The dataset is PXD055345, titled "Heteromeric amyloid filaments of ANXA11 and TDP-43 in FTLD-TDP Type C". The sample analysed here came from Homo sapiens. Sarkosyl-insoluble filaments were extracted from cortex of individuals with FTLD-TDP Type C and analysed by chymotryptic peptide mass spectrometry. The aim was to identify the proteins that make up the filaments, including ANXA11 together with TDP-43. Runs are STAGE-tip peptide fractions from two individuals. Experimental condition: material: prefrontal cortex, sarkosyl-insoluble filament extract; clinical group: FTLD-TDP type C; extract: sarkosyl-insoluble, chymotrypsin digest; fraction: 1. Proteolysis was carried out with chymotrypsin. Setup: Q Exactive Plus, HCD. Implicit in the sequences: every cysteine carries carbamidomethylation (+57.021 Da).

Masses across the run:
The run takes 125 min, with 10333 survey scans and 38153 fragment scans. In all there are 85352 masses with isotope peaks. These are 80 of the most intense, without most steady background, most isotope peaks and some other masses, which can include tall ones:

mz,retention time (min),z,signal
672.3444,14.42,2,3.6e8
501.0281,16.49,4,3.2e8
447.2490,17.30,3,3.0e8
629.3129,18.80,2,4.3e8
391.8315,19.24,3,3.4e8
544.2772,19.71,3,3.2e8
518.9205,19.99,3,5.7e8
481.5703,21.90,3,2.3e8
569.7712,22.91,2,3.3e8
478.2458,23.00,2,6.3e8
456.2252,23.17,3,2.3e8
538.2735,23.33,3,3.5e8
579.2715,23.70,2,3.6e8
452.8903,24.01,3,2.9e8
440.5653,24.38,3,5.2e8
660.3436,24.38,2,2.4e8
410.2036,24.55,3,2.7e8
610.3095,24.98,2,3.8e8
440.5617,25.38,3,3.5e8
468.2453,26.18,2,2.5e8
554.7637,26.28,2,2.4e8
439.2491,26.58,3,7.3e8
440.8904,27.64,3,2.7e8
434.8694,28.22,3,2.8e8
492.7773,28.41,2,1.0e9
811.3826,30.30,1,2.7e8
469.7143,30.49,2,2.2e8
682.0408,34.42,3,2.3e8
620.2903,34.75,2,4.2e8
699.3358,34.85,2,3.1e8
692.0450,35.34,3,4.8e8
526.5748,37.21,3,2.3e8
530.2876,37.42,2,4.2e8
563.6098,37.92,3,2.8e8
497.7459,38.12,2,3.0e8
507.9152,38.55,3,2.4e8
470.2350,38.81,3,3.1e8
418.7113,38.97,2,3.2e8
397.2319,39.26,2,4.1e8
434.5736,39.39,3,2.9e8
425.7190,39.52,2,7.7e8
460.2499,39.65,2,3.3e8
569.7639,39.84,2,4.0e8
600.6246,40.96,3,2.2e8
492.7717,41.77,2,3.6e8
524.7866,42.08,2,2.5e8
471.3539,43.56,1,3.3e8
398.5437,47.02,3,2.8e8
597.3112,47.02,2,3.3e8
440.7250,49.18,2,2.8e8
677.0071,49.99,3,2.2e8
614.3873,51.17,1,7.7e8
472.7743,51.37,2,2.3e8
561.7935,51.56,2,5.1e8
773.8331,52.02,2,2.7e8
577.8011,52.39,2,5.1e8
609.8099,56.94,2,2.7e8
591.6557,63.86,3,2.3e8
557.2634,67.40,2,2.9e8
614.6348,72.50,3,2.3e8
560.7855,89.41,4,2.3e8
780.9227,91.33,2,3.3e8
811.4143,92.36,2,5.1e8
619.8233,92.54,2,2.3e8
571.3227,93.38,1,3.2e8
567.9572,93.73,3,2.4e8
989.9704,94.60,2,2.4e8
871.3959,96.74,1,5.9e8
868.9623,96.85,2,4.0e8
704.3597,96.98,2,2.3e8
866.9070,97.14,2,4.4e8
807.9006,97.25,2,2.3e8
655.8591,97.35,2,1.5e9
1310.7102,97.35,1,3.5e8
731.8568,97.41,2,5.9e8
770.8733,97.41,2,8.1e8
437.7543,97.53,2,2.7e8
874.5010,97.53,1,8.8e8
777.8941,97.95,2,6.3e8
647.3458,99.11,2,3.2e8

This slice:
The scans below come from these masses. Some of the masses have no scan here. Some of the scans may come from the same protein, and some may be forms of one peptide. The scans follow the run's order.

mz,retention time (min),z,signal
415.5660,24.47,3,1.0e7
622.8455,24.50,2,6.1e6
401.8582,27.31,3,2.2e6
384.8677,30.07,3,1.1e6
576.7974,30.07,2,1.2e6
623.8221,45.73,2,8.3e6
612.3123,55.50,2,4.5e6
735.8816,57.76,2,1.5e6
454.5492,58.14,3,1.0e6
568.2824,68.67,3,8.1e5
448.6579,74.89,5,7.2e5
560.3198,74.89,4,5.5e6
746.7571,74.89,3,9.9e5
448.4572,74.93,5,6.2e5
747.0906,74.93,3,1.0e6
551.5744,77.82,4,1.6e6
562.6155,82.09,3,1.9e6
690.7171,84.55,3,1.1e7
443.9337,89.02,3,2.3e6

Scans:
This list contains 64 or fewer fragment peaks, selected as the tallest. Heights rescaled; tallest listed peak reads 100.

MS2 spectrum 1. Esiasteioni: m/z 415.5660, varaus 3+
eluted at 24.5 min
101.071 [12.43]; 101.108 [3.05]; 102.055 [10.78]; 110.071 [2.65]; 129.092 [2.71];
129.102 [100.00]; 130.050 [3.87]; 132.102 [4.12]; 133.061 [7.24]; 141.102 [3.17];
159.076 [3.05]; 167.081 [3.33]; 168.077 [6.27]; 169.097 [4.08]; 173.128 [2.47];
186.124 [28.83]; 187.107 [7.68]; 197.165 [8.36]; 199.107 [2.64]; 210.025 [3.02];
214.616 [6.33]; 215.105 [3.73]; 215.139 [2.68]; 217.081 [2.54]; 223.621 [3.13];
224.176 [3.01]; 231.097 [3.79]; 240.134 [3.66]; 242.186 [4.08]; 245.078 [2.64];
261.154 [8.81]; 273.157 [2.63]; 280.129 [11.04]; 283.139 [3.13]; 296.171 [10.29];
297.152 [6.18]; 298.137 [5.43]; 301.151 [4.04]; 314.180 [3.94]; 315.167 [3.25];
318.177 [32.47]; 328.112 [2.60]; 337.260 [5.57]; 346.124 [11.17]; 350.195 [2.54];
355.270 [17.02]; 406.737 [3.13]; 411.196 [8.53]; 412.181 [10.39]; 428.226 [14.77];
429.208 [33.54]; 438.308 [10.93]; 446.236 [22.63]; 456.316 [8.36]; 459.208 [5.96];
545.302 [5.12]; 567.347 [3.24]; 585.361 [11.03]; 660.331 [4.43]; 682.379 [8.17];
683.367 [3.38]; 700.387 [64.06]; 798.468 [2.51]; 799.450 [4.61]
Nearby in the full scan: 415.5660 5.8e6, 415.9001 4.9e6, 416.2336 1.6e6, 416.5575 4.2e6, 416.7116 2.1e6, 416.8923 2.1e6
Possible sequences:
* KLITEDVQGKN, 0.99
What each peak is:
- imm(Q), 101.071
- a1, 101.108
- imm(E), 102.055
- y1, 133.061
- int. GK, 186.124
- y4-NH3 2+, 215.105
- int. IT, 215.139
- int. ED-CO, 217.081
- y4 2+, 223.621
- b2-H2O, 224.176
- int. TE, 231.097
- b2, 242.186
- int. ED, 245.078
- y2, 261.154
- y5 2+, 273.157
- y3-NH3, 301.151
- int. QGK, 314.180
- y3, 318.177
- int. TED-H2O, 328.112
- b3-H2O, 337.260
- int. TED, 346.124
- b3, 355.270
- y4-H2O, 428.226
- y4-NH3, 429.208
- b4-H2O, 438.308
- y4, 446.236
- b4, 456.316
- int. ITED, 459.208
- y5, 545.302
- b5-H2O, 567.347
- b5, 585.361
- y6, 660.331
- b6-H2O, 682.379
- b6-NH3, 683.367
- b6, 700.387
- b7, 799.450

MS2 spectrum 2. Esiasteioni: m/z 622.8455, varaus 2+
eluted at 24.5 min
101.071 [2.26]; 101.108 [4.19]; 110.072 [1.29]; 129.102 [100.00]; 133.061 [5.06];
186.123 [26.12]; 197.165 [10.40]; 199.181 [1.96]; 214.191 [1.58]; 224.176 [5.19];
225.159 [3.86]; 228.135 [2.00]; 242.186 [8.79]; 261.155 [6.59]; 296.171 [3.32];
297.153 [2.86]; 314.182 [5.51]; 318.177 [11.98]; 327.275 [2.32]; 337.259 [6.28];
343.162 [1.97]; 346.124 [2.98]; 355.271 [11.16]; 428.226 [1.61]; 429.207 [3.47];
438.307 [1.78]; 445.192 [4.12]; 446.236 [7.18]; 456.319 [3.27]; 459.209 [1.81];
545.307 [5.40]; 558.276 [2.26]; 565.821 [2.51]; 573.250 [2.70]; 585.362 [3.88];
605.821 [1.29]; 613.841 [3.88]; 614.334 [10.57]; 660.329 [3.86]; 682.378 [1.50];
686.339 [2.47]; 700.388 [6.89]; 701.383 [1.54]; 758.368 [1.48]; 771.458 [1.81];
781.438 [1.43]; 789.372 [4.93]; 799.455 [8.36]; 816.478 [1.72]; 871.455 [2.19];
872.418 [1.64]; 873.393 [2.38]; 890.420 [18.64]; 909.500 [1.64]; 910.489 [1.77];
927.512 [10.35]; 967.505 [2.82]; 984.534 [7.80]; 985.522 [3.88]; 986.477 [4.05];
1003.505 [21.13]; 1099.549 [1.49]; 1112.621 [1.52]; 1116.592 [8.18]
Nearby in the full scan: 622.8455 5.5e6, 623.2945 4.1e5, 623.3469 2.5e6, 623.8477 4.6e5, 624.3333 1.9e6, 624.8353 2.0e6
The same neutral mass as scan 1, at another charge and at about the same time. Recurring here: that scan's b6, b7, y1, y2, y3, y4, y5 and y6.
Possible sequences:
* KLITEDVQGKN, 0.99
What each peak is:
- imm(Q), 101.071
- a1, 101.108
- y1, 133.061
- int. GK, 186.123
- a2, 214.191
- b2-H2O, 224.176
- b2-NH3, 225.159
- int. VQ, 228.135
- b2, 242.186
- y2, 261.155
- int. QGK, 314.182
- y3, 318.177
- a3, 327.275
- b3-H2O, 337.259
- int. DVQ, 343.162
- int. TED, 346.124
- b3, 355.271
- y4-H2O, 428.226
- y4-NH3, 429.207
- b4-H2O, 438.307
- int. TEDV, 445.192
- y4, 446.236
- b4, 456.319
- int. ITED, 459.209
- y5, 545.307
- b5, 585.362
- prec-H2O 2+, 613.841
- prec-NH3 2+, 614.334
- y6, 660.329
- b6-H2O, 682.378
- b6, 700.388
- a7, 771.458
- b7-H2O, 781.438
- y7, 789.372
- b7, 799.455
- y8-H2O, 872.418
- y8-NH3, 873.393
- y8, 890.420
- b8-H2O, 909.500
- b8-NH3, 910.489
- b8, 927.512
- b9-NH3, 967.505
- b9, 984.534
- y9-NH3, 986.477
- y9, 1003.505
- b10, 1112.621
- y10, 1116.592

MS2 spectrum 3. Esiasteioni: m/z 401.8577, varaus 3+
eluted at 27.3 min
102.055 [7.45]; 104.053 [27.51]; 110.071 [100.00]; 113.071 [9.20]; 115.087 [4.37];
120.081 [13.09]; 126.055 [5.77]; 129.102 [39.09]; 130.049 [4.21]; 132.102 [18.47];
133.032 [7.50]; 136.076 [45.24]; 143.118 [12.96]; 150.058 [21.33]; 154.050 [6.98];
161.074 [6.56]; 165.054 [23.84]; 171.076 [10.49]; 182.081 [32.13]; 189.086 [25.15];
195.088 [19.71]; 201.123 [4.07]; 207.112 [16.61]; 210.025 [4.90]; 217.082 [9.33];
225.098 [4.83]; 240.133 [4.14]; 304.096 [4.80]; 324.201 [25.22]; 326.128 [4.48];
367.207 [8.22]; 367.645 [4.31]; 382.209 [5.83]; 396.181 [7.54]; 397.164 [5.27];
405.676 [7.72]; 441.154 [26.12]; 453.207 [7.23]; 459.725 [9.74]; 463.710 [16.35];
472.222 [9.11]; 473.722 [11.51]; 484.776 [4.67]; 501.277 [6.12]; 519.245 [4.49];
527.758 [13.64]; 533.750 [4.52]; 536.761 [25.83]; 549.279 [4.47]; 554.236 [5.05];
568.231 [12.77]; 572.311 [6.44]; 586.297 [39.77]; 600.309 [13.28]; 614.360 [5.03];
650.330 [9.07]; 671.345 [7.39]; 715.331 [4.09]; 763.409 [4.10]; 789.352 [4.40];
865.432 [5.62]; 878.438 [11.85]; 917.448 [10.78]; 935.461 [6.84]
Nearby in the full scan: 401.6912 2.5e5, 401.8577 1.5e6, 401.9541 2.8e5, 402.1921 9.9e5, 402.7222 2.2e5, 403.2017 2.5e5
Possible sequences:
* HGMDLTRDKM, 0.99
What each peak is:
- imm(M), 104.053
- imm(H), 110.071
- y1, 150.058
- b2, 195.088
- int. GMD, 304.096
- b3, 326.128
- y6 2+, 382.209
- prec-NH3 3+, 396.181
- b4, 441.154
- b8 2+, 463.710
- int. TRDK, 501.277
- b9-NH3 2+, 519.245
- b9 2+, 527.758
- y9 2+, 533.750
- y4, 549.279
- b5, 554.236
- y5, 650.330
- y6, 763.409
- y7, 878.438

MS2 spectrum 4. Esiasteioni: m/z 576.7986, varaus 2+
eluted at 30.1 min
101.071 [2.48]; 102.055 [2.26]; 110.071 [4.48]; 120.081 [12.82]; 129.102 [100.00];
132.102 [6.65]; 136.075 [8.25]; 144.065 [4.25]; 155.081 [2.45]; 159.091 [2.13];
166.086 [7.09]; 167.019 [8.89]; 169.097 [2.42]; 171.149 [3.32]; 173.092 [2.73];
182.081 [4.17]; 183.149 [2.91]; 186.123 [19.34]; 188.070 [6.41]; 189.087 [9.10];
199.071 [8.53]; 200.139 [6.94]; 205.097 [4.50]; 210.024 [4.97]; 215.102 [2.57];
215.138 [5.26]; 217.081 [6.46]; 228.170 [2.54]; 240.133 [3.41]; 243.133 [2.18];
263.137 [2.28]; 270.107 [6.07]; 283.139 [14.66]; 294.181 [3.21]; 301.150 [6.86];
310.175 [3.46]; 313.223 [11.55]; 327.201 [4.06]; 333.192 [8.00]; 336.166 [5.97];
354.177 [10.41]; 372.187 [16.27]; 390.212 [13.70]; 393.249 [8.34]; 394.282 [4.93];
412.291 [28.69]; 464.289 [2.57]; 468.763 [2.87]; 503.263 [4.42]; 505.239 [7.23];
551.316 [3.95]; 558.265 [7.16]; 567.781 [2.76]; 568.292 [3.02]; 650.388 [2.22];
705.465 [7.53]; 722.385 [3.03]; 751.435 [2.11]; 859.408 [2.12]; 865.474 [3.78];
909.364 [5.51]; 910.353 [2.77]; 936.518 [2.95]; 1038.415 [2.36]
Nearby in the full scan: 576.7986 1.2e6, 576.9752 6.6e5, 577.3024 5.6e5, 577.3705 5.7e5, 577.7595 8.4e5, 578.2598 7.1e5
Possible sequences:
* DTANTVKEKF, 0.99
What each peak is:
- imm(E), 102.055
- imm(F), 120.081
- y1, 166.086
- a2, 189.087
- b2-H2O, 199.071
- b2, 217.081
- b3-H2O, 270.107
- y2, 294.181
- y8 2+, 468.763
- y4, 551.316
- prec-NH3 2+, 568.292
- y5, 650.388
- y6, 751.435
- b8, 859.408
- y7, 865.474
- y8, 936.518

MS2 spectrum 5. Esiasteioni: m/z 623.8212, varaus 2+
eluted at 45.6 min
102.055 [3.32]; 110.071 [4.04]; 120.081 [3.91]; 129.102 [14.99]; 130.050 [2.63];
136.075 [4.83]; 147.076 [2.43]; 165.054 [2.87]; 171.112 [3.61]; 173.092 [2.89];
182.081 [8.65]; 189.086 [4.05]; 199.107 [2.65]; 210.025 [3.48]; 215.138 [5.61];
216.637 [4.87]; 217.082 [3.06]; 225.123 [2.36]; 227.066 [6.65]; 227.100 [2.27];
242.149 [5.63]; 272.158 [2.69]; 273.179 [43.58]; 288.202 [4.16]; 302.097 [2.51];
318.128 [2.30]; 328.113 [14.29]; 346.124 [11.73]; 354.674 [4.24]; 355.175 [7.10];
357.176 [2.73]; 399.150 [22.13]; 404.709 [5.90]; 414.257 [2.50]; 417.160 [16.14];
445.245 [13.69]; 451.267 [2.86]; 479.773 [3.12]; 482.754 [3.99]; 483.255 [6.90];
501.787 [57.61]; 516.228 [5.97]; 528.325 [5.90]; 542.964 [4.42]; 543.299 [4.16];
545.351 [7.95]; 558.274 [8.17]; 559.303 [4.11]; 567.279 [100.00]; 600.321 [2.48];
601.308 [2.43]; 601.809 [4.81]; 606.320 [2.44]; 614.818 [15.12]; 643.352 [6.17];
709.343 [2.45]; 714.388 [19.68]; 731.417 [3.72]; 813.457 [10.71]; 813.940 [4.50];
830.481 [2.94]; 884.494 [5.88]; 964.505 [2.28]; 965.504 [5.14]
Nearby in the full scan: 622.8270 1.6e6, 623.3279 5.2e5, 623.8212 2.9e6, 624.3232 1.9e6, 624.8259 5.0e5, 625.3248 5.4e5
Possible sequences:
* [Acetyl]-SDTAVADTRRL, 0.99
What each peak is:
- a1, 102.055
- b1, 130.050
- int. AV, 171.112
- int. TA, 173.092
- a2, 217.082
- b2-H2O, 227.066
- int. AVA, 242.149
- int. TAV, 272.158
- y2, 288.202
- a3, 318.128
- b3-H2O, 328.113
- b3, 346.124
- int. AVAD, 357.176
- b4-H2O, 399.150
- int. TRR, 414.257
- b4, 417.160
- y8 2+, 451.267
- y9 2+, 501.787
- b5, 516.228
- y4-NH3, 528.325
- y4, 545.351
- b10 2+, 558.274
- y10 2+, 559.303
- prec-H2O 2+, 614.818
- y5-NH3, 643.352
- y6-NH3, 714.388
- y6, 731.417
- y7-NH3, 813.457
- y7, 830.481
- y8-NH3, 884.494

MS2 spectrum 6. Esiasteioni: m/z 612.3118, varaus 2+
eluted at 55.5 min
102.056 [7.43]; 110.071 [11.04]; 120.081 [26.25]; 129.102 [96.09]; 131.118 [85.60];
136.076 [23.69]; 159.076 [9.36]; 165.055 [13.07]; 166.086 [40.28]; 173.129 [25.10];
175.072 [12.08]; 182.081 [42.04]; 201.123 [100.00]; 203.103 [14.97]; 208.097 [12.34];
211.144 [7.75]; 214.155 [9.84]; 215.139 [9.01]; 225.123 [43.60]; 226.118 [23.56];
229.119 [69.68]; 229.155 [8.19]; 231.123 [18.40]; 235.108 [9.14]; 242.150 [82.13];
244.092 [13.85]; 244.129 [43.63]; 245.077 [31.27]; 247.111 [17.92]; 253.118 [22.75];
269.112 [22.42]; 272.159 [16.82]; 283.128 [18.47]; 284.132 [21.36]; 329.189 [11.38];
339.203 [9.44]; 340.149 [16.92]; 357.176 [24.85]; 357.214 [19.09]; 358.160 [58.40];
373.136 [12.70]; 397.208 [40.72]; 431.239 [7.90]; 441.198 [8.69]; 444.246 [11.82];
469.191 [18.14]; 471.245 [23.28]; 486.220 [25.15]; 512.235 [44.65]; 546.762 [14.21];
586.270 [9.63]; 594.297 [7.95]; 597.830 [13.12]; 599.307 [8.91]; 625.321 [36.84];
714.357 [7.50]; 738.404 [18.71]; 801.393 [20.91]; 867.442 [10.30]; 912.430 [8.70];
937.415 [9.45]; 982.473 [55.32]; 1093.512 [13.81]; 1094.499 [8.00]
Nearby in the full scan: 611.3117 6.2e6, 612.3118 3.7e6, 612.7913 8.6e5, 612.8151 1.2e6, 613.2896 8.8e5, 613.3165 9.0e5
Possible sequences:
* LQDEIIDKSY, 0.99
What each peak is:
- imm(E), 102.056
- imm(Y), 136.076
- y1, 182.081
- a2, 214.155
- b2-NH3, 225.123
- b2, 242.150
- y2, 269.112
- b3-NH3, 340.149
- b3, 357.176
- int. IDK, 357.214
- int. DEI, 358.160
- int. QDE, 373.136
- y3, 397.208
- int. IDKS, 444.246
- b4-NH3, 469.191
- int. DEII, 471.245
- b4, 486.220
- y4, 512.235
- y9-H2O 2+, 546.762
- b5, 599.307
- y5, 625.321
- y6, 738.404
- y7, 867.442
- y8, 982.473
- y9-NH3, 1093.512

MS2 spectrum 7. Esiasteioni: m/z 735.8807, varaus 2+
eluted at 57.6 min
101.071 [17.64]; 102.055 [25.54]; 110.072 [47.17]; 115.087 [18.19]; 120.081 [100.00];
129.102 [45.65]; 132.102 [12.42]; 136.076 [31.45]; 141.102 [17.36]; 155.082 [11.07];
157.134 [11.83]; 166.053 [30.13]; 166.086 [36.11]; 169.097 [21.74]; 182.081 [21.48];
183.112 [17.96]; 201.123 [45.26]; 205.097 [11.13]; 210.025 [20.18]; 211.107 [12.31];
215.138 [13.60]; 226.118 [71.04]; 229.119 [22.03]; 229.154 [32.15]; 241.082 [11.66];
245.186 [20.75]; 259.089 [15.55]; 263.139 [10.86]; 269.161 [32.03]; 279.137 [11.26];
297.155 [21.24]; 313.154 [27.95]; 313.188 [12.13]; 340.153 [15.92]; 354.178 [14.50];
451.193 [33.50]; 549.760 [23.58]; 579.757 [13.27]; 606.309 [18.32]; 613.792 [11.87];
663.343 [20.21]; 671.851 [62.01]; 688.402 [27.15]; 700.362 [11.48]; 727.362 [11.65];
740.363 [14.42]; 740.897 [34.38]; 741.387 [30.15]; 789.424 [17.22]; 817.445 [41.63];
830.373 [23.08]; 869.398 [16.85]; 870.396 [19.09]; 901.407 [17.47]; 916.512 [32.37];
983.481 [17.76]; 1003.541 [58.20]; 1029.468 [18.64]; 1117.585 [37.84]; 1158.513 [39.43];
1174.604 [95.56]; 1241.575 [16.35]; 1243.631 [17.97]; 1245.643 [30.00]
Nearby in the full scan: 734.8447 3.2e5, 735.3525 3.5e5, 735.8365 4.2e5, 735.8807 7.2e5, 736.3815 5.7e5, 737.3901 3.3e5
Possible sequences:
* AGPAGNSVETRGELL, 0.99
What each peak is:
- a2, 101.071
- imm(E), 102.055
- y1, 132.102
- b3, 226.118
- y2, 245.186
- a4, 269.161
- b4, 297.155
- b5, 354.178
- b6-NH3, 451.193
- b13 2+, 613.792
- y13-NH3 2+, 663.343
- y13 2+, 671.851
- y6, 688.402
- y14 2+, 700.362
- prec-NH3 2+, 727.362
- y7, 817.445
- y8, 916.512
- y9, 1003.541
- y10, 1117.585
- y11, 1174.604
- y12, 1245.643

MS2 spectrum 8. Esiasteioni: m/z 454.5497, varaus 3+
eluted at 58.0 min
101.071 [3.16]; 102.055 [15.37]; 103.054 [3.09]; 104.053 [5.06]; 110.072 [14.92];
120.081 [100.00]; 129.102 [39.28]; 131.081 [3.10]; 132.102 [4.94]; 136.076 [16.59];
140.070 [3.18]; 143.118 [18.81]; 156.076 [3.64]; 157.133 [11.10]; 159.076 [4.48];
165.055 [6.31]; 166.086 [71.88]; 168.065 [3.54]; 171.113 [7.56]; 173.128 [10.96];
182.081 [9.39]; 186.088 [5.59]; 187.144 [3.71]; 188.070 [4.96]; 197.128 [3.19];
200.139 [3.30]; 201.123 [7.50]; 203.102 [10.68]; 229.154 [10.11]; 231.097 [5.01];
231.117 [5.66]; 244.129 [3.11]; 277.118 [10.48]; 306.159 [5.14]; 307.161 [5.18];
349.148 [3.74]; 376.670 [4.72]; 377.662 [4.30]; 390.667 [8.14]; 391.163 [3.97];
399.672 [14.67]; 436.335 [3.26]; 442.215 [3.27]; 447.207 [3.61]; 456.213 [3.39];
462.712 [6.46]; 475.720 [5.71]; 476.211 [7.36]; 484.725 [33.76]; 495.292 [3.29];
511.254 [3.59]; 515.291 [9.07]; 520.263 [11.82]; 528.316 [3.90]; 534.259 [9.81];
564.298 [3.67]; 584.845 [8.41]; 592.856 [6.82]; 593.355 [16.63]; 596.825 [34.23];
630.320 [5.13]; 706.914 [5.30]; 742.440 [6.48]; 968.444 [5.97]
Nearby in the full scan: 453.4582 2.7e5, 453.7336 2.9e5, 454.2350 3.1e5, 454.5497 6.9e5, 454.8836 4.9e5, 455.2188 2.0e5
Possible sequences:
* KDDSNHTIGVEF, 0.99
What each peak is:
- imm(E), 102.055
- imm(H), 110.072
- imm(F), 120.081
- int. IG-CO, 143.118
- y1, 166.086
- int. IG, 171.113
- b2, 244.129
- y2-H2O, 277.118
- b6 2+, 349.148
- b7-H2O 2+, 390.667
- b7-NH3 2+, 391.163
- b7 2+, 399.672
- b8-H2O 2+, 447.207
- b8 2+, 456.213
- b9-H2O 2+, 475.720
- b9-NH3 2+, 476.211
- b9 2+, 484.725
- b10 2+, 534.259
- y5, 564.298
- b9, 968.444

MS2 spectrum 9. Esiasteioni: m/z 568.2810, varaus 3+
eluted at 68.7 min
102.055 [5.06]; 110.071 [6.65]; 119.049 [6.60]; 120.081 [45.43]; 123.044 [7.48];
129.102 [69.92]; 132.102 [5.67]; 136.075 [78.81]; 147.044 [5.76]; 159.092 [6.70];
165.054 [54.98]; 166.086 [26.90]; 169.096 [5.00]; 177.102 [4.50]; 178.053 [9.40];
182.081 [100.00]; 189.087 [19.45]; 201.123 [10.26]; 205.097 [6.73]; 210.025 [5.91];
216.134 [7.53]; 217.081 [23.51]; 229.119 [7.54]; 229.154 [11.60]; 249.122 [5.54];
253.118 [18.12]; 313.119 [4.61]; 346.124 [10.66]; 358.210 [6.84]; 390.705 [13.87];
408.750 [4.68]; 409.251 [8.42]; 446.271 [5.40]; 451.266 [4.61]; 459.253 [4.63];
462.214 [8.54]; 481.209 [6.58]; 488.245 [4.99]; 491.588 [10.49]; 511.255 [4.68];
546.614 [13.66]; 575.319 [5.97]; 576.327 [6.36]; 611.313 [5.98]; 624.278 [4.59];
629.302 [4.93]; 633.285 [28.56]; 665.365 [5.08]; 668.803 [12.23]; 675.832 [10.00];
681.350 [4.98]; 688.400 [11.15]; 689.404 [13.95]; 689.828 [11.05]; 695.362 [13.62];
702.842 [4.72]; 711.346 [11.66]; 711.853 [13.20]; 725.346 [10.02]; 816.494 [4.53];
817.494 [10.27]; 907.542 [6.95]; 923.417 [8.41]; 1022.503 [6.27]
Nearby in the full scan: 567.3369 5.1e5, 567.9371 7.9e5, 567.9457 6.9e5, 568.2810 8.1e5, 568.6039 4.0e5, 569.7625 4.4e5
Possible sequences:
* SKKDWYDVKAPAM[Oxidation]F via the M+1 peak, 0.95
What each peak is:
- imm(F), 120.081
- imm(Y), 136.075
- imm(W), 159.092
- y1, 166.086
- b2, 216.134
- y2-CH4SO, 249.122
- y2, 313.119
- b4, 459.253
- b7 2+, 462.214
- y4, 481.209
- y5-CH4SO, 488.245
- prec-CH4SO 3+, 546.614
- b10 2+, 611.313
- b12 2+, 695.362
- b7, 923.417
- b8, 1022.503

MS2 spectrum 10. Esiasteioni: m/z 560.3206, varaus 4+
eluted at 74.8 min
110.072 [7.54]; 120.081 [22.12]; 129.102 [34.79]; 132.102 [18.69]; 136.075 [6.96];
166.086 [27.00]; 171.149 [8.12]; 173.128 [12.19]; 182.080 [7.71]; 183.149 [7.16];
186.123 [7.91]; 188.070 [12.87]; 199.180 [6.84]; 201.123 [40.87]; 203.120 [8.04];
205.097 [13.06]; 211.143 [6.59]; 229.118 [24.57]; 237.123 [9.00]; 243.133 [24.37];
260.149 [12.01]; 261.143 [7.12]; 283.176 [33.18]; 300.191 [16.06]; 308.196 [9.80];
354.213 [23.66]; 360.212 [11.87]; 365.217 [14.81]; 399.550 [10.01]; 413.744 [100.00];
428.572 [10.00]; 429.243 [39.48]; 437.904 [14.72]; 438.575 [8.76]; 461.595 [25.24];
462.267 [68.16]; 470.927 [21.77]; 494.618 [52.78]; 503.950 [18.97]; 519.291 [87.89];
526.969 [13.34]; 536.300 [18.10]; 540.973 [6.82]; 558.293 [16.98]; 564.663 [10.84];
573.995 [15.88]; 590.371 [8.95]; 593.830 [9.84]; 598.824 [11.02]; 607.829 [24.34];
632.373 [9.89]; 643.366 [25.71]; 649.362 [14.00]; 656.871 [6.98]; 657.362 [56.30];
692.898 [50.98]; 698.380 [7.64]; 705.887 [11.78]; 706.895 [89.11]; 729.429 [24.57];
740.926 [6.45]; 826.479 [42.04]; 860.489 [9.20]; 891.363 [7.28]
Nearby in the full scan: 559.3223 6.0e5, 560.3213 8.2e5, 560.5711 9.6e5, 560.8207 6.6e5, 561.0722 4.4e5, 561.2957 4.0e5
Possible sequences:
* RSELERESKVVVPPLPGKAF, 0.99
What each peak is:
- imm(F), 120.081
- y1, 166.086
- int. PL-CO, 183.149
- int. GK, 186.123
- int. PL, 211.143
- y2, 237.123
- int. EL, 243.133
- y5 2+, 260.149
- int. PGK, 283.176
- int. PPL, 308.196
- int. PGKA, 354.213
- y3, 365.217
- y8 2+, 413.744
- b11 3+, 438.575
- int. PPLPG, 462.267
- b13 3+, 503.950
- y5, 519.291
- b14 3+, 536.300
- b9 2+, 558.293
- b15 3+, 573.995
- b10-H2O 2+, 598.824
- b10 2+, 607.829
- y6, 632.373
- b11 2+, 657.362
- b12-NH3 2+, 698.380
- b12 2+, 706.895
- y7, 729.429
- y8, 826.479
- b15 2+, 860.489

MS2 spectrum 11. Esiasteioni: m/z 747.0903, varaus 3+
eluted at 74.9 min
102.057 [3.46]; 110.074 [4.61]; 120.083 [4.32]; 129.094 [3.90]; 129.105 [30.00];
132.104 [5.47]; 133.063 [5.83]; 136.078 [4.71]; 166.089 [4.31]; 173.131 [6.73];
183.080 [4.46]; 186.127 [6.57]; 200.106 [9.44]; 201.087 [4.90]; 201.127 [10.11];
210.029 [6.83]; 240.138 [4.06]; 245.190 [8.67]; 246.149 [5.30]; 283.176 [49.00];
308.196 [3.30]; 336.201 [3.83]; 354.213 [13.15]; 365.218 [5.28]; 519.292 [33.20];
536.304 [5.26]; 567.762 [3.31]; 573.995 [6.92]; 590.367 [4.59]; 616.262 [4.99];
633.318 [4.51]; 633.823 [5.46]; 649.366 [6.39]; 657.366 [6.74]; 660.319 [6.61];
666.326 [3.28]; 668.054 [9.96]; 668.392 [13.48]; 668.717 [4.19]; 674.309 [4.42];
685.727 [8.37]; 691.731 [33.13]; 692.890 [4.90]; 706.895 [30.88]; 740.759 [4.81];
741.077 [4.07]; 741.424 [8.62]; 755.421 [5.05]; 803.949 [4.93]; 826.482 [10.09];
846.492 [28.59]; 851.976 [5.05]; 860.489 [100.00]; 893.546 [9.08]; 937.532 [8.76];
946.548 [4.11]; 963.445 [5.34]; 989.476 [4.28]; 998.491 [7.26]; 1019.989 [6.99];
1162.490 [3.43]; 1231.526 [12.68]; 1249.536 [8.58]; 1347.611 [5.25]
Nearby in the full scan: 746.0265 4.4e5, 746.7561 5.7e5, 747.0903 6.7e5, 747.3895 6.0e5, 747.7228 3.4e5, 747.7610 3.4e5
Possible sequences:
* RSELERESKVVVPPLPGKAF via the M+1 peak, 0.90
What each peak is:
- imm(F), 120.083
- y1, 166.089
- int. PGK, 283.176
- int. PPL, 308.196
- int. PGKA, 354.213
- y3, 365.218
- y5, 519.292
- int. PPLPGK, 590.367
- b11 2+, 657.366
- b12 2+, 706.895
- prec-H2O 3+, 740.759
- prec-NH3 3+, 741.077
- b13 2+, 755.421
- b14 2+, 803.949
- y8, 826.482
- b15-NH3 2+, 851.976
- b15 2+, 860.489
- b17 2+, 937.532

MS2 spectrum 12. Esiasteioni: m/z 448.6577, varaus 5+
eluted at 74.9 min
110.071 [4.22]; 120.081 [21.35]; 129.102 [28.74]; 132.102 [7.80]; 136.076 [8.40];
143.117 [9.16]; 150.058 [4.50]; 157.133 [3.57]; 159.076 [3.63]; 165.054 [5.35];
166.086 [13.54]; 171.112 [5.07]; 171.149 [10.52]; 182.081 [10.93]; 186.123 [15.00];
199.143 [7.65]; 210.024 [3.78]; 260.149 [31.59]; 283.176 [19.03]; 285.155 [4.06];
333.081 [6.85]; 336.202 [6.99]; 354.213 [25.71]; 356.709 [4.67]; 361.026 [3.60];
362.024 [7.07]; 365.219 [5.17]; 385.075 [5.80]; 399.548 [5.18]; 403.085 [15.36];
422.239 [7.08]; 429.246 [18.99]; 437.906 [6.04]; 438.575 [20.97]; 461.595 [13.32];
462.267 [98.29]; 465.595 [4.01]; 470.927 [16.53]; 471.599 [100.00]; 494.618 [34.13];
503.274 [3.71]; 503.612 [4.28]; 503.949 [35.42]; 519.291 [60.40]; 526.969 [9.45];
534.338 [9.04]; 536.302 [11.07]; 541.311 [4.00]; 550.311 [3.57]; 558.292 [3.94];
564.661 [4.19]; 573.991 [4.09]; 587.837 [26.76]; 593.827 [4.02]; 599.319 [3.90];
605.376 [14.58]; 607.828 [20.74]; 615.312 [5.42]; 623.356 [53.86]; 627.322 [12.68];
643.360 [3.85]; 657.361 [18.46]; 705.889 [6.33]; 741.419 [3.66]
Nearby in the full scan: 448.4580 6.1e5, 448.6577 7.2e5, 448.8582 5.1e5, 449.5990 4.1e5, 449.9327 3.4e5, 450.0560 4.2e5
Possible sequences:
* RSELERESKVVVPPLPGKAF via the M+1 peak, 0.99
What each peak is:
- imm(F), 120.081
- y1, 166.086
- y5 2+, 260.149
- int. PGK, 283.176
- int. PGKA, 354.213
- y3, 365.219
- y4, 422.239
- b11 3+, 438.575
- int. PPLPG, 462.267
- b12 3+, 471.599
- b13 3+, 503.949
- y5, 519.291
- b14 3+, 536.302
- b9 2+, 558.292
- b15 3+, 573.991
- b10-NH3 2+, 599.319
- b10 2+, 607.828
- b5, 615.312
- b11 2+, 657.361

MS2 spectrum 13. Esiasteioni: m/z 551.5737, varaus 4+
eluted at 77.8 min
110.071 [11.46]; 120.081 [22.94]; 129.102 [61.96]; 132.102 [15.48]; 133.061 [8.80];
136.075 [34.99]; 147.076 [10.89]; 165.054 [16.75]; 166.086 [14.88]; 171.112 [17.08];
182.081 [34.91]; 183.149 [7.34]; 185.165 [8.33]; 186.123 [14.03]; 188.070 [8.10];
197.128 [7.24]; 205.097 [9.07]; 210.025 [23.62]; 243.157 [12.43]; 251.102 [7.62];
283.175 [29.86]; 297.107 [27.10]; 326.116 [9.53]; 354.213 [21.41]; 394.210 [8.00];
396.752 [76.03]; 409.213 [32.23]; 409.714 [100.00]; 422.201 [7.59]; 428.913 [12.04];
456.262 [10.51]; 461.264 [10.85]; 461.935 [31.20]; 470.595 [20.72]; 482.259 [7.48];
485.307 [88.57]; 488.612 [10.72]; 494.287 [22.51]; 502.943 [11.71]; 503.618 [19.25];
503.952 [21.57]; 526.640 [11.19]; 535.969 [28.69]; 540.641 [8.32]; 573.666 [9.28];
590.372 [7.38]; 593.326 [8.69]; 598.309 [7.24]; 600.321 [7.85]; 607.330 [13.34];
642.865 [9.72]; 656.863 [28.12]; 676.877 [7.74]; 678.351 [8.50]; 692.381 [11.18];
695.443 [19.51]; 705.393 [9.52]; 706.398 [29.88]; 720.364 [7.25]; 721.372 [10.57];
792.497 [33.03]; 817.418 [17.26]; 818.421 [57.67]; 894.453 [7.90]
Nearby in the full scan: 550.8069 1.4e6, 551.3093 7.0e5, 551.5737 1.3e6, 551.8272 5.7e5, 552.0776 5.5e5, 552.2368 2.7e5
Possible sequences:
* KNELERDSKIVVPPLPGKAL, 0.90
What each peak is:
- y1, 132.102
- y5 2+, 243.157
- int. PGK, 283.175
- int. PGKA, 354.213
- y8 2+, 396.752
- y5, 485.307
- b13 3+, 503.618
- b13 3+ isotope, 503.952
- b14 3+, 535.969
- b15 3+, 573.666
- b10 2+, 607.330
- b11 2+, 656.863
- y7, 695.443
- b12 2+, 706.398
- y8, 792.497

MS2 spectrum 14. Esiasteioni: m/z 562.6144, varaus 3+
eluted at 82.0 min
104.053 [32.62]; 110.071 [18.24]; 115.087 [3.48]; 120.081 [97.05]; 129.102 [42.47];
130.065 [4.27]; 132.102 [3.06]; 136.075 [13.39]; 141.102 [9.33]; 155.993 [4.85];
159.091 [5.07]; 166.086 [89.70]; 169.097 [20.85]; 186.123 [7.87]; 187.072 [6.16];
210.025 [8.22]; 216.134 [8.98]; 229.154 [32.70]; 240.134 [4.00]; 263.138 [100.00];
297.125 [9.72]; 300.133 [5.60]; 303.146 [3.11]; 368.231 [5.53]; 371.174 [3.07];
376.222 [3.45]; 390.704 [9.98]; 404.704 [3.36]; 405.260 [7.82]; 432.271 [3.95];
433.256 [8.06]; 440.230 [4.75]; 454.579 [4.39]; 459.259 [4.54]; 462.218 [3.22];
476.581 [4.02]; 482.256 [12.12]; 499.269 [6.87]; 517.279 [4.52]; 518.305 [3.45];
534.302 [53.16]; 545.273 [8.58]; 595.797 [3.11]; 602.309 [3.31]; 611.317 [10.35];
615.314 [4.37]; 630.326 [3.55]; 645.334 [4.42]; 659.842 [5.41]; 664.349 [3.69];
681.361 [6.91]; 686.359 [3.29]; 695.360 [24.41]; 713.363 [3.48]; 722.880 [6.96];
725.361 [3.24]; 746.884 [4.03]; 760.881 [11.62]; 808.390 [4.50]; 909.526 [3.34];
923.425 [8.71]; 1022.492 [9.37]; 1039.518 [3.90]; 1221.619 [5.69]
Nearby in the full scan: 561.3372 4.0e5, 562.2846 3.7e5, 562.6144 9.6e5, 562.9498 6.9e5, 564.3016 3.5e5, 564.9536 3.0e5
Possible sequences:
* SKKDWYDVKAPAMF, 0.99
What each peak is:
- imm(M), 104.053
- imm(F), 120.081
- imm(Y), 136.075
- int. AP-CO, 141.102
- imm(W), 159.091
- y1, 166.086
- int. AP, 169.097
- b2, 216.134
- int. APA, 240.134
- y2, 297.125
- int. KAPA, 368.231
- int. APAM, 371.174
- b6 2+, 404.704
- b4, 459.259
- b7 2+, 462.218
- b10-H2O 2+, 602.309
- b10 2+, 611.317
- b5, 645.334
- b11 2+, 659.842
- y6, 664.349
- b12-H2O 2+, 686.359
- b12 2+, 695.360
- b13 2+, 760.881
- b6, 808.390
- b7, 923.425
- b8, 1022.492
- b10, 1221.619

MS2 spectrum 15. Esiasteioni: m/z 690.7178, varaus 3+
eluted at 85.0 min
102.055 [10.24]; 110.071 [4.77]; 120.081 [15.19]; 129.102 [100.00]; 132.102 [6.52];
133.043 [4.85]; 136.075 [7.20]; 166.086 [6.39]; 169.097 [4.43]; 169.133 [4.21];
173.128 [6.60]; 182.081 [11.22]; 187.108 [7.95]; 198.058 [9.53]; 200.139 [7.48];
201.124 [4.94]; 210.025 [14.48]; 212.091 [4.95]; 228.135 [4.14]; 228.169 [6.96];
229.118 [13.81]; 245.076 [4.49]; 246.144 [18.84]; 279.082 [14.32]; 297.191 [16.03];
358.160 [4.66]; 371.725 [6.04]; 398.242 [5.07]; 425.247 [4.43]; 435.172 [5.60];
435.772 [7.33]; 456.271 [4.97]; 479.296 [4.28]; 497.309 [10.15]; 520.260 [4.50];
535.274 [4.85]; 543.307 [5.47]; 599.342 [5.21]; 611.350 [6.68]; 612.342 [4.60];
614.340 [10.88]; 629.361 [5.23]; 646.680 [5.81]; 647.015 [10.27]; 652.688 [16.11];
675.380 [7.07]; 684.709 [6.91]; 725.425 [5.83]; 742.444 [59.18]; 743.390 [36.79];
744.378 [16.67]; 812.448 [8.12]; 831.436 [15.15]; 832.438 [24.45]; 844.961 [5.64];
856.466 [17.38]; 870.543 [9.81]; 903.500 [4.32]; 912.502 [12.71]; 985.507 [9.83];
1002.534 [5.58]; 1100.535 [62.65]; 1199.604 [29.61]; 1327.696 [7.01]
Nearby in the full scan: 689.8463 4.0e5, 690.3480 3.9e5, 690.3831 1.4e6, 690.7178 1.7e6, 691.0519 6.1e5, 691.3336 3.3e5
Possible sequences: not identified
Seems to contain ions of: RWLSAEIEDVKPAKTVNI, 3+, precursor 690.38. Ions: y1 132.102, y2 246.144, b3 456.271, b4 543.307, b5 614.340, y7 742.444, b7 856.466, y8 870.543, b8 985.507, b9 1100.535, b10 1199.604, b11 1327.696

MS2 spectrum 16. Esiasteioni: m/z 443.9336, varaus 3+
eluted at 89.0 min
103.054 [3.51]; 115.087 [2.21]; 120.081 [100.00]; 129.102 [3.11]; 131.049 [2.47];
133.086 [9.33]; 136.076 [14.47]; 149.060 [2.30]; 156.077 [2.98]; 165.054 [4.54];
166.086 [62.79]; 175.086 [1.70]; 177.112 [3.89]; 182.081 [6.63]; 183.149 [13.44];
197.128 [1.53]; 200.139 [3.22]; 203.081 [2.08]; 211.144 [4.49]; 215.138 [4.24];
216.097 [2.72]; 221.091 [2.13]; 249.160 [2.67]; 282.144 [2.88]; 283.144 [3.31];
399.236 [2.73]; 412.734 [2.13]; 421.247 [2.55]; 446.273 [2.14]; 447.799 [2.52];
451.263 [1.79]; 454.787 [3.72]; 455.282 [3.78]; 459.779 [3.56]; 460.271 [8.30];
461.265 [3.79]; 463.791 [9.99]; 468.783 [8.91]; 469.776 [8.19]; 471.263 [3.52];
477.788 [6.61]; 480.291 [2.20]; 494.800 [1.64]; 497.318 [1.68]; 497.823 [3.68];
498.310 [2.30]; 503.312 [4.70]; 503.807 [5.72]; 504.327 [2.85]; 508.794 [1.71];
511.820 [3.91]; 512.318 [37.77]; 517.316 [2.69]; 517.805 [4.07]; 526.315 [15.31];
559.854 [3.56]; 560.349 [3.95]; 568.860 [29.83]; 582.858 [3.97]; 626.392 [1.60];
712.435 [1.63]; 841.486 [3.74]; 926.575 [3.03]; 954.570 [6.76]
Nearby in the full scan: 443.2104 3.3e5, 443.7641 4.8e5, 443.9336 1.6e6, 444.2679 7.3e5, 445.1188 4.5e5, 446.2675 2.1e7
Possible sequences:
* EIRVKTNLPIF, 0.99
What each peak is:
- imm(F), 120.081
- y1, 166.086
- int. LP-CO, 183.149
- int. LP, 211.144
- a2, 215.138
- int. TN, 216.097
- b3, 399.236
- b7-NH3 2+, 412.734
- b7 2+, 421.247
- b8-H2O 2+, 468.783
- b8 2+, 477.788
- b4-H2O, 480.291
- b9-H2O 2+, 517.316
- b9-NH3 2+, 517.805
- b9 2+, 526.315
- b10 2+, 582.858
- b5, 626.392
- b7, 841.486
- a8, 926.575
- b8, 954.570

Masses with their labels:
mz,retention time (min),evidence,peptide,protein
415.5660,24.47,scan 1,KLITEDVQGKN,RPS3A
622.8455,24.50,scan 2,KLITEDVQGKN,RPS3A
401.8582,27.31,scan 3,HGMDLTRDKM,RPS3A
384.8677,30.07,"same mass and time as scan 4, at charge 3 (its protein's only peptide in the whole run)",DTANTVKEKF,GYS1 (rests on one peptide)
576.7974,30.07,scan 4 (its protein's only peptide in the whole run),DTANTVKEKF,GYS1 (rests on one peptide)
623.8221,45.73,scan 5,[Acetyl]-SDTAVADTRRL,SNX12
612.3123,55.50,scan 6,LQDEIIDKSY,SNX3
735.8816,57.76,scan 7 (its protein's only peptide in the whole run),AGPAGNSVETRGELL,APEH (rests on one peptide)
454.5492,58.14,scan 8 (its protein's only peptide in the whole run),KDDSNHTIGVEF,RAB4A (rests on one peptide)
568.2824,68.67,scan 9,SKKDWYDVKAPAM[Oxidation]F via the M+1 peak,RPS3A
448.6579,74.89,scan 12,RSELERESKVVVPPLPGKAF via the M+1 peak,SNX3
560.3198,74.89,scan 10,RSELERESKVVVPPLPGKAF,SNX3
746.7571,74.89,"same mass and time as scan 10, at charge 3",RSELERESKVVVPPLPGKAF,SNX3
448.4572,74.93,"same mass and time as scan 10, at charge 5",RSELERESKVVVPPLPGKAF,SNX3
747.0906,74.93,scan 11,RSELERESKVVVPPLPGKAF via the M+1 peak,SNX3
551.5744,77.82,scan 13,KNELERDSKIVVPPLPGKAL,SNX12
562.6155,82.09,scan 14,SKKDWYDVKAPAMF,RPS3A
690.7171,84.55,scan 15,unknown,-
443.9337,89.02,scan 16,EIRVKTNLPIF,SNX3

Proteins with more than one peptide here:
- Scans 1, 2, 3, 9 and 14: 3 peptides of Small ribosomal subunit protein eS1 (RPS3A, P61247). These scans cover residues 26-39, 85-95 and 101-110 of its 264 residues.
- Scans 5 and 13: 2 peptides of Sorting nexin-12 (SNX12, Q9UMY4). These scans cover residues 2-12 and 79-98 of its 162 residues.
- Scans 6, 10, 11, 12 and 16: 3 peptides of Sorting nexin-3 (SNX3, O60493). These scans cover residues 50-60, 78-97 and 145-154 of its 162 residues.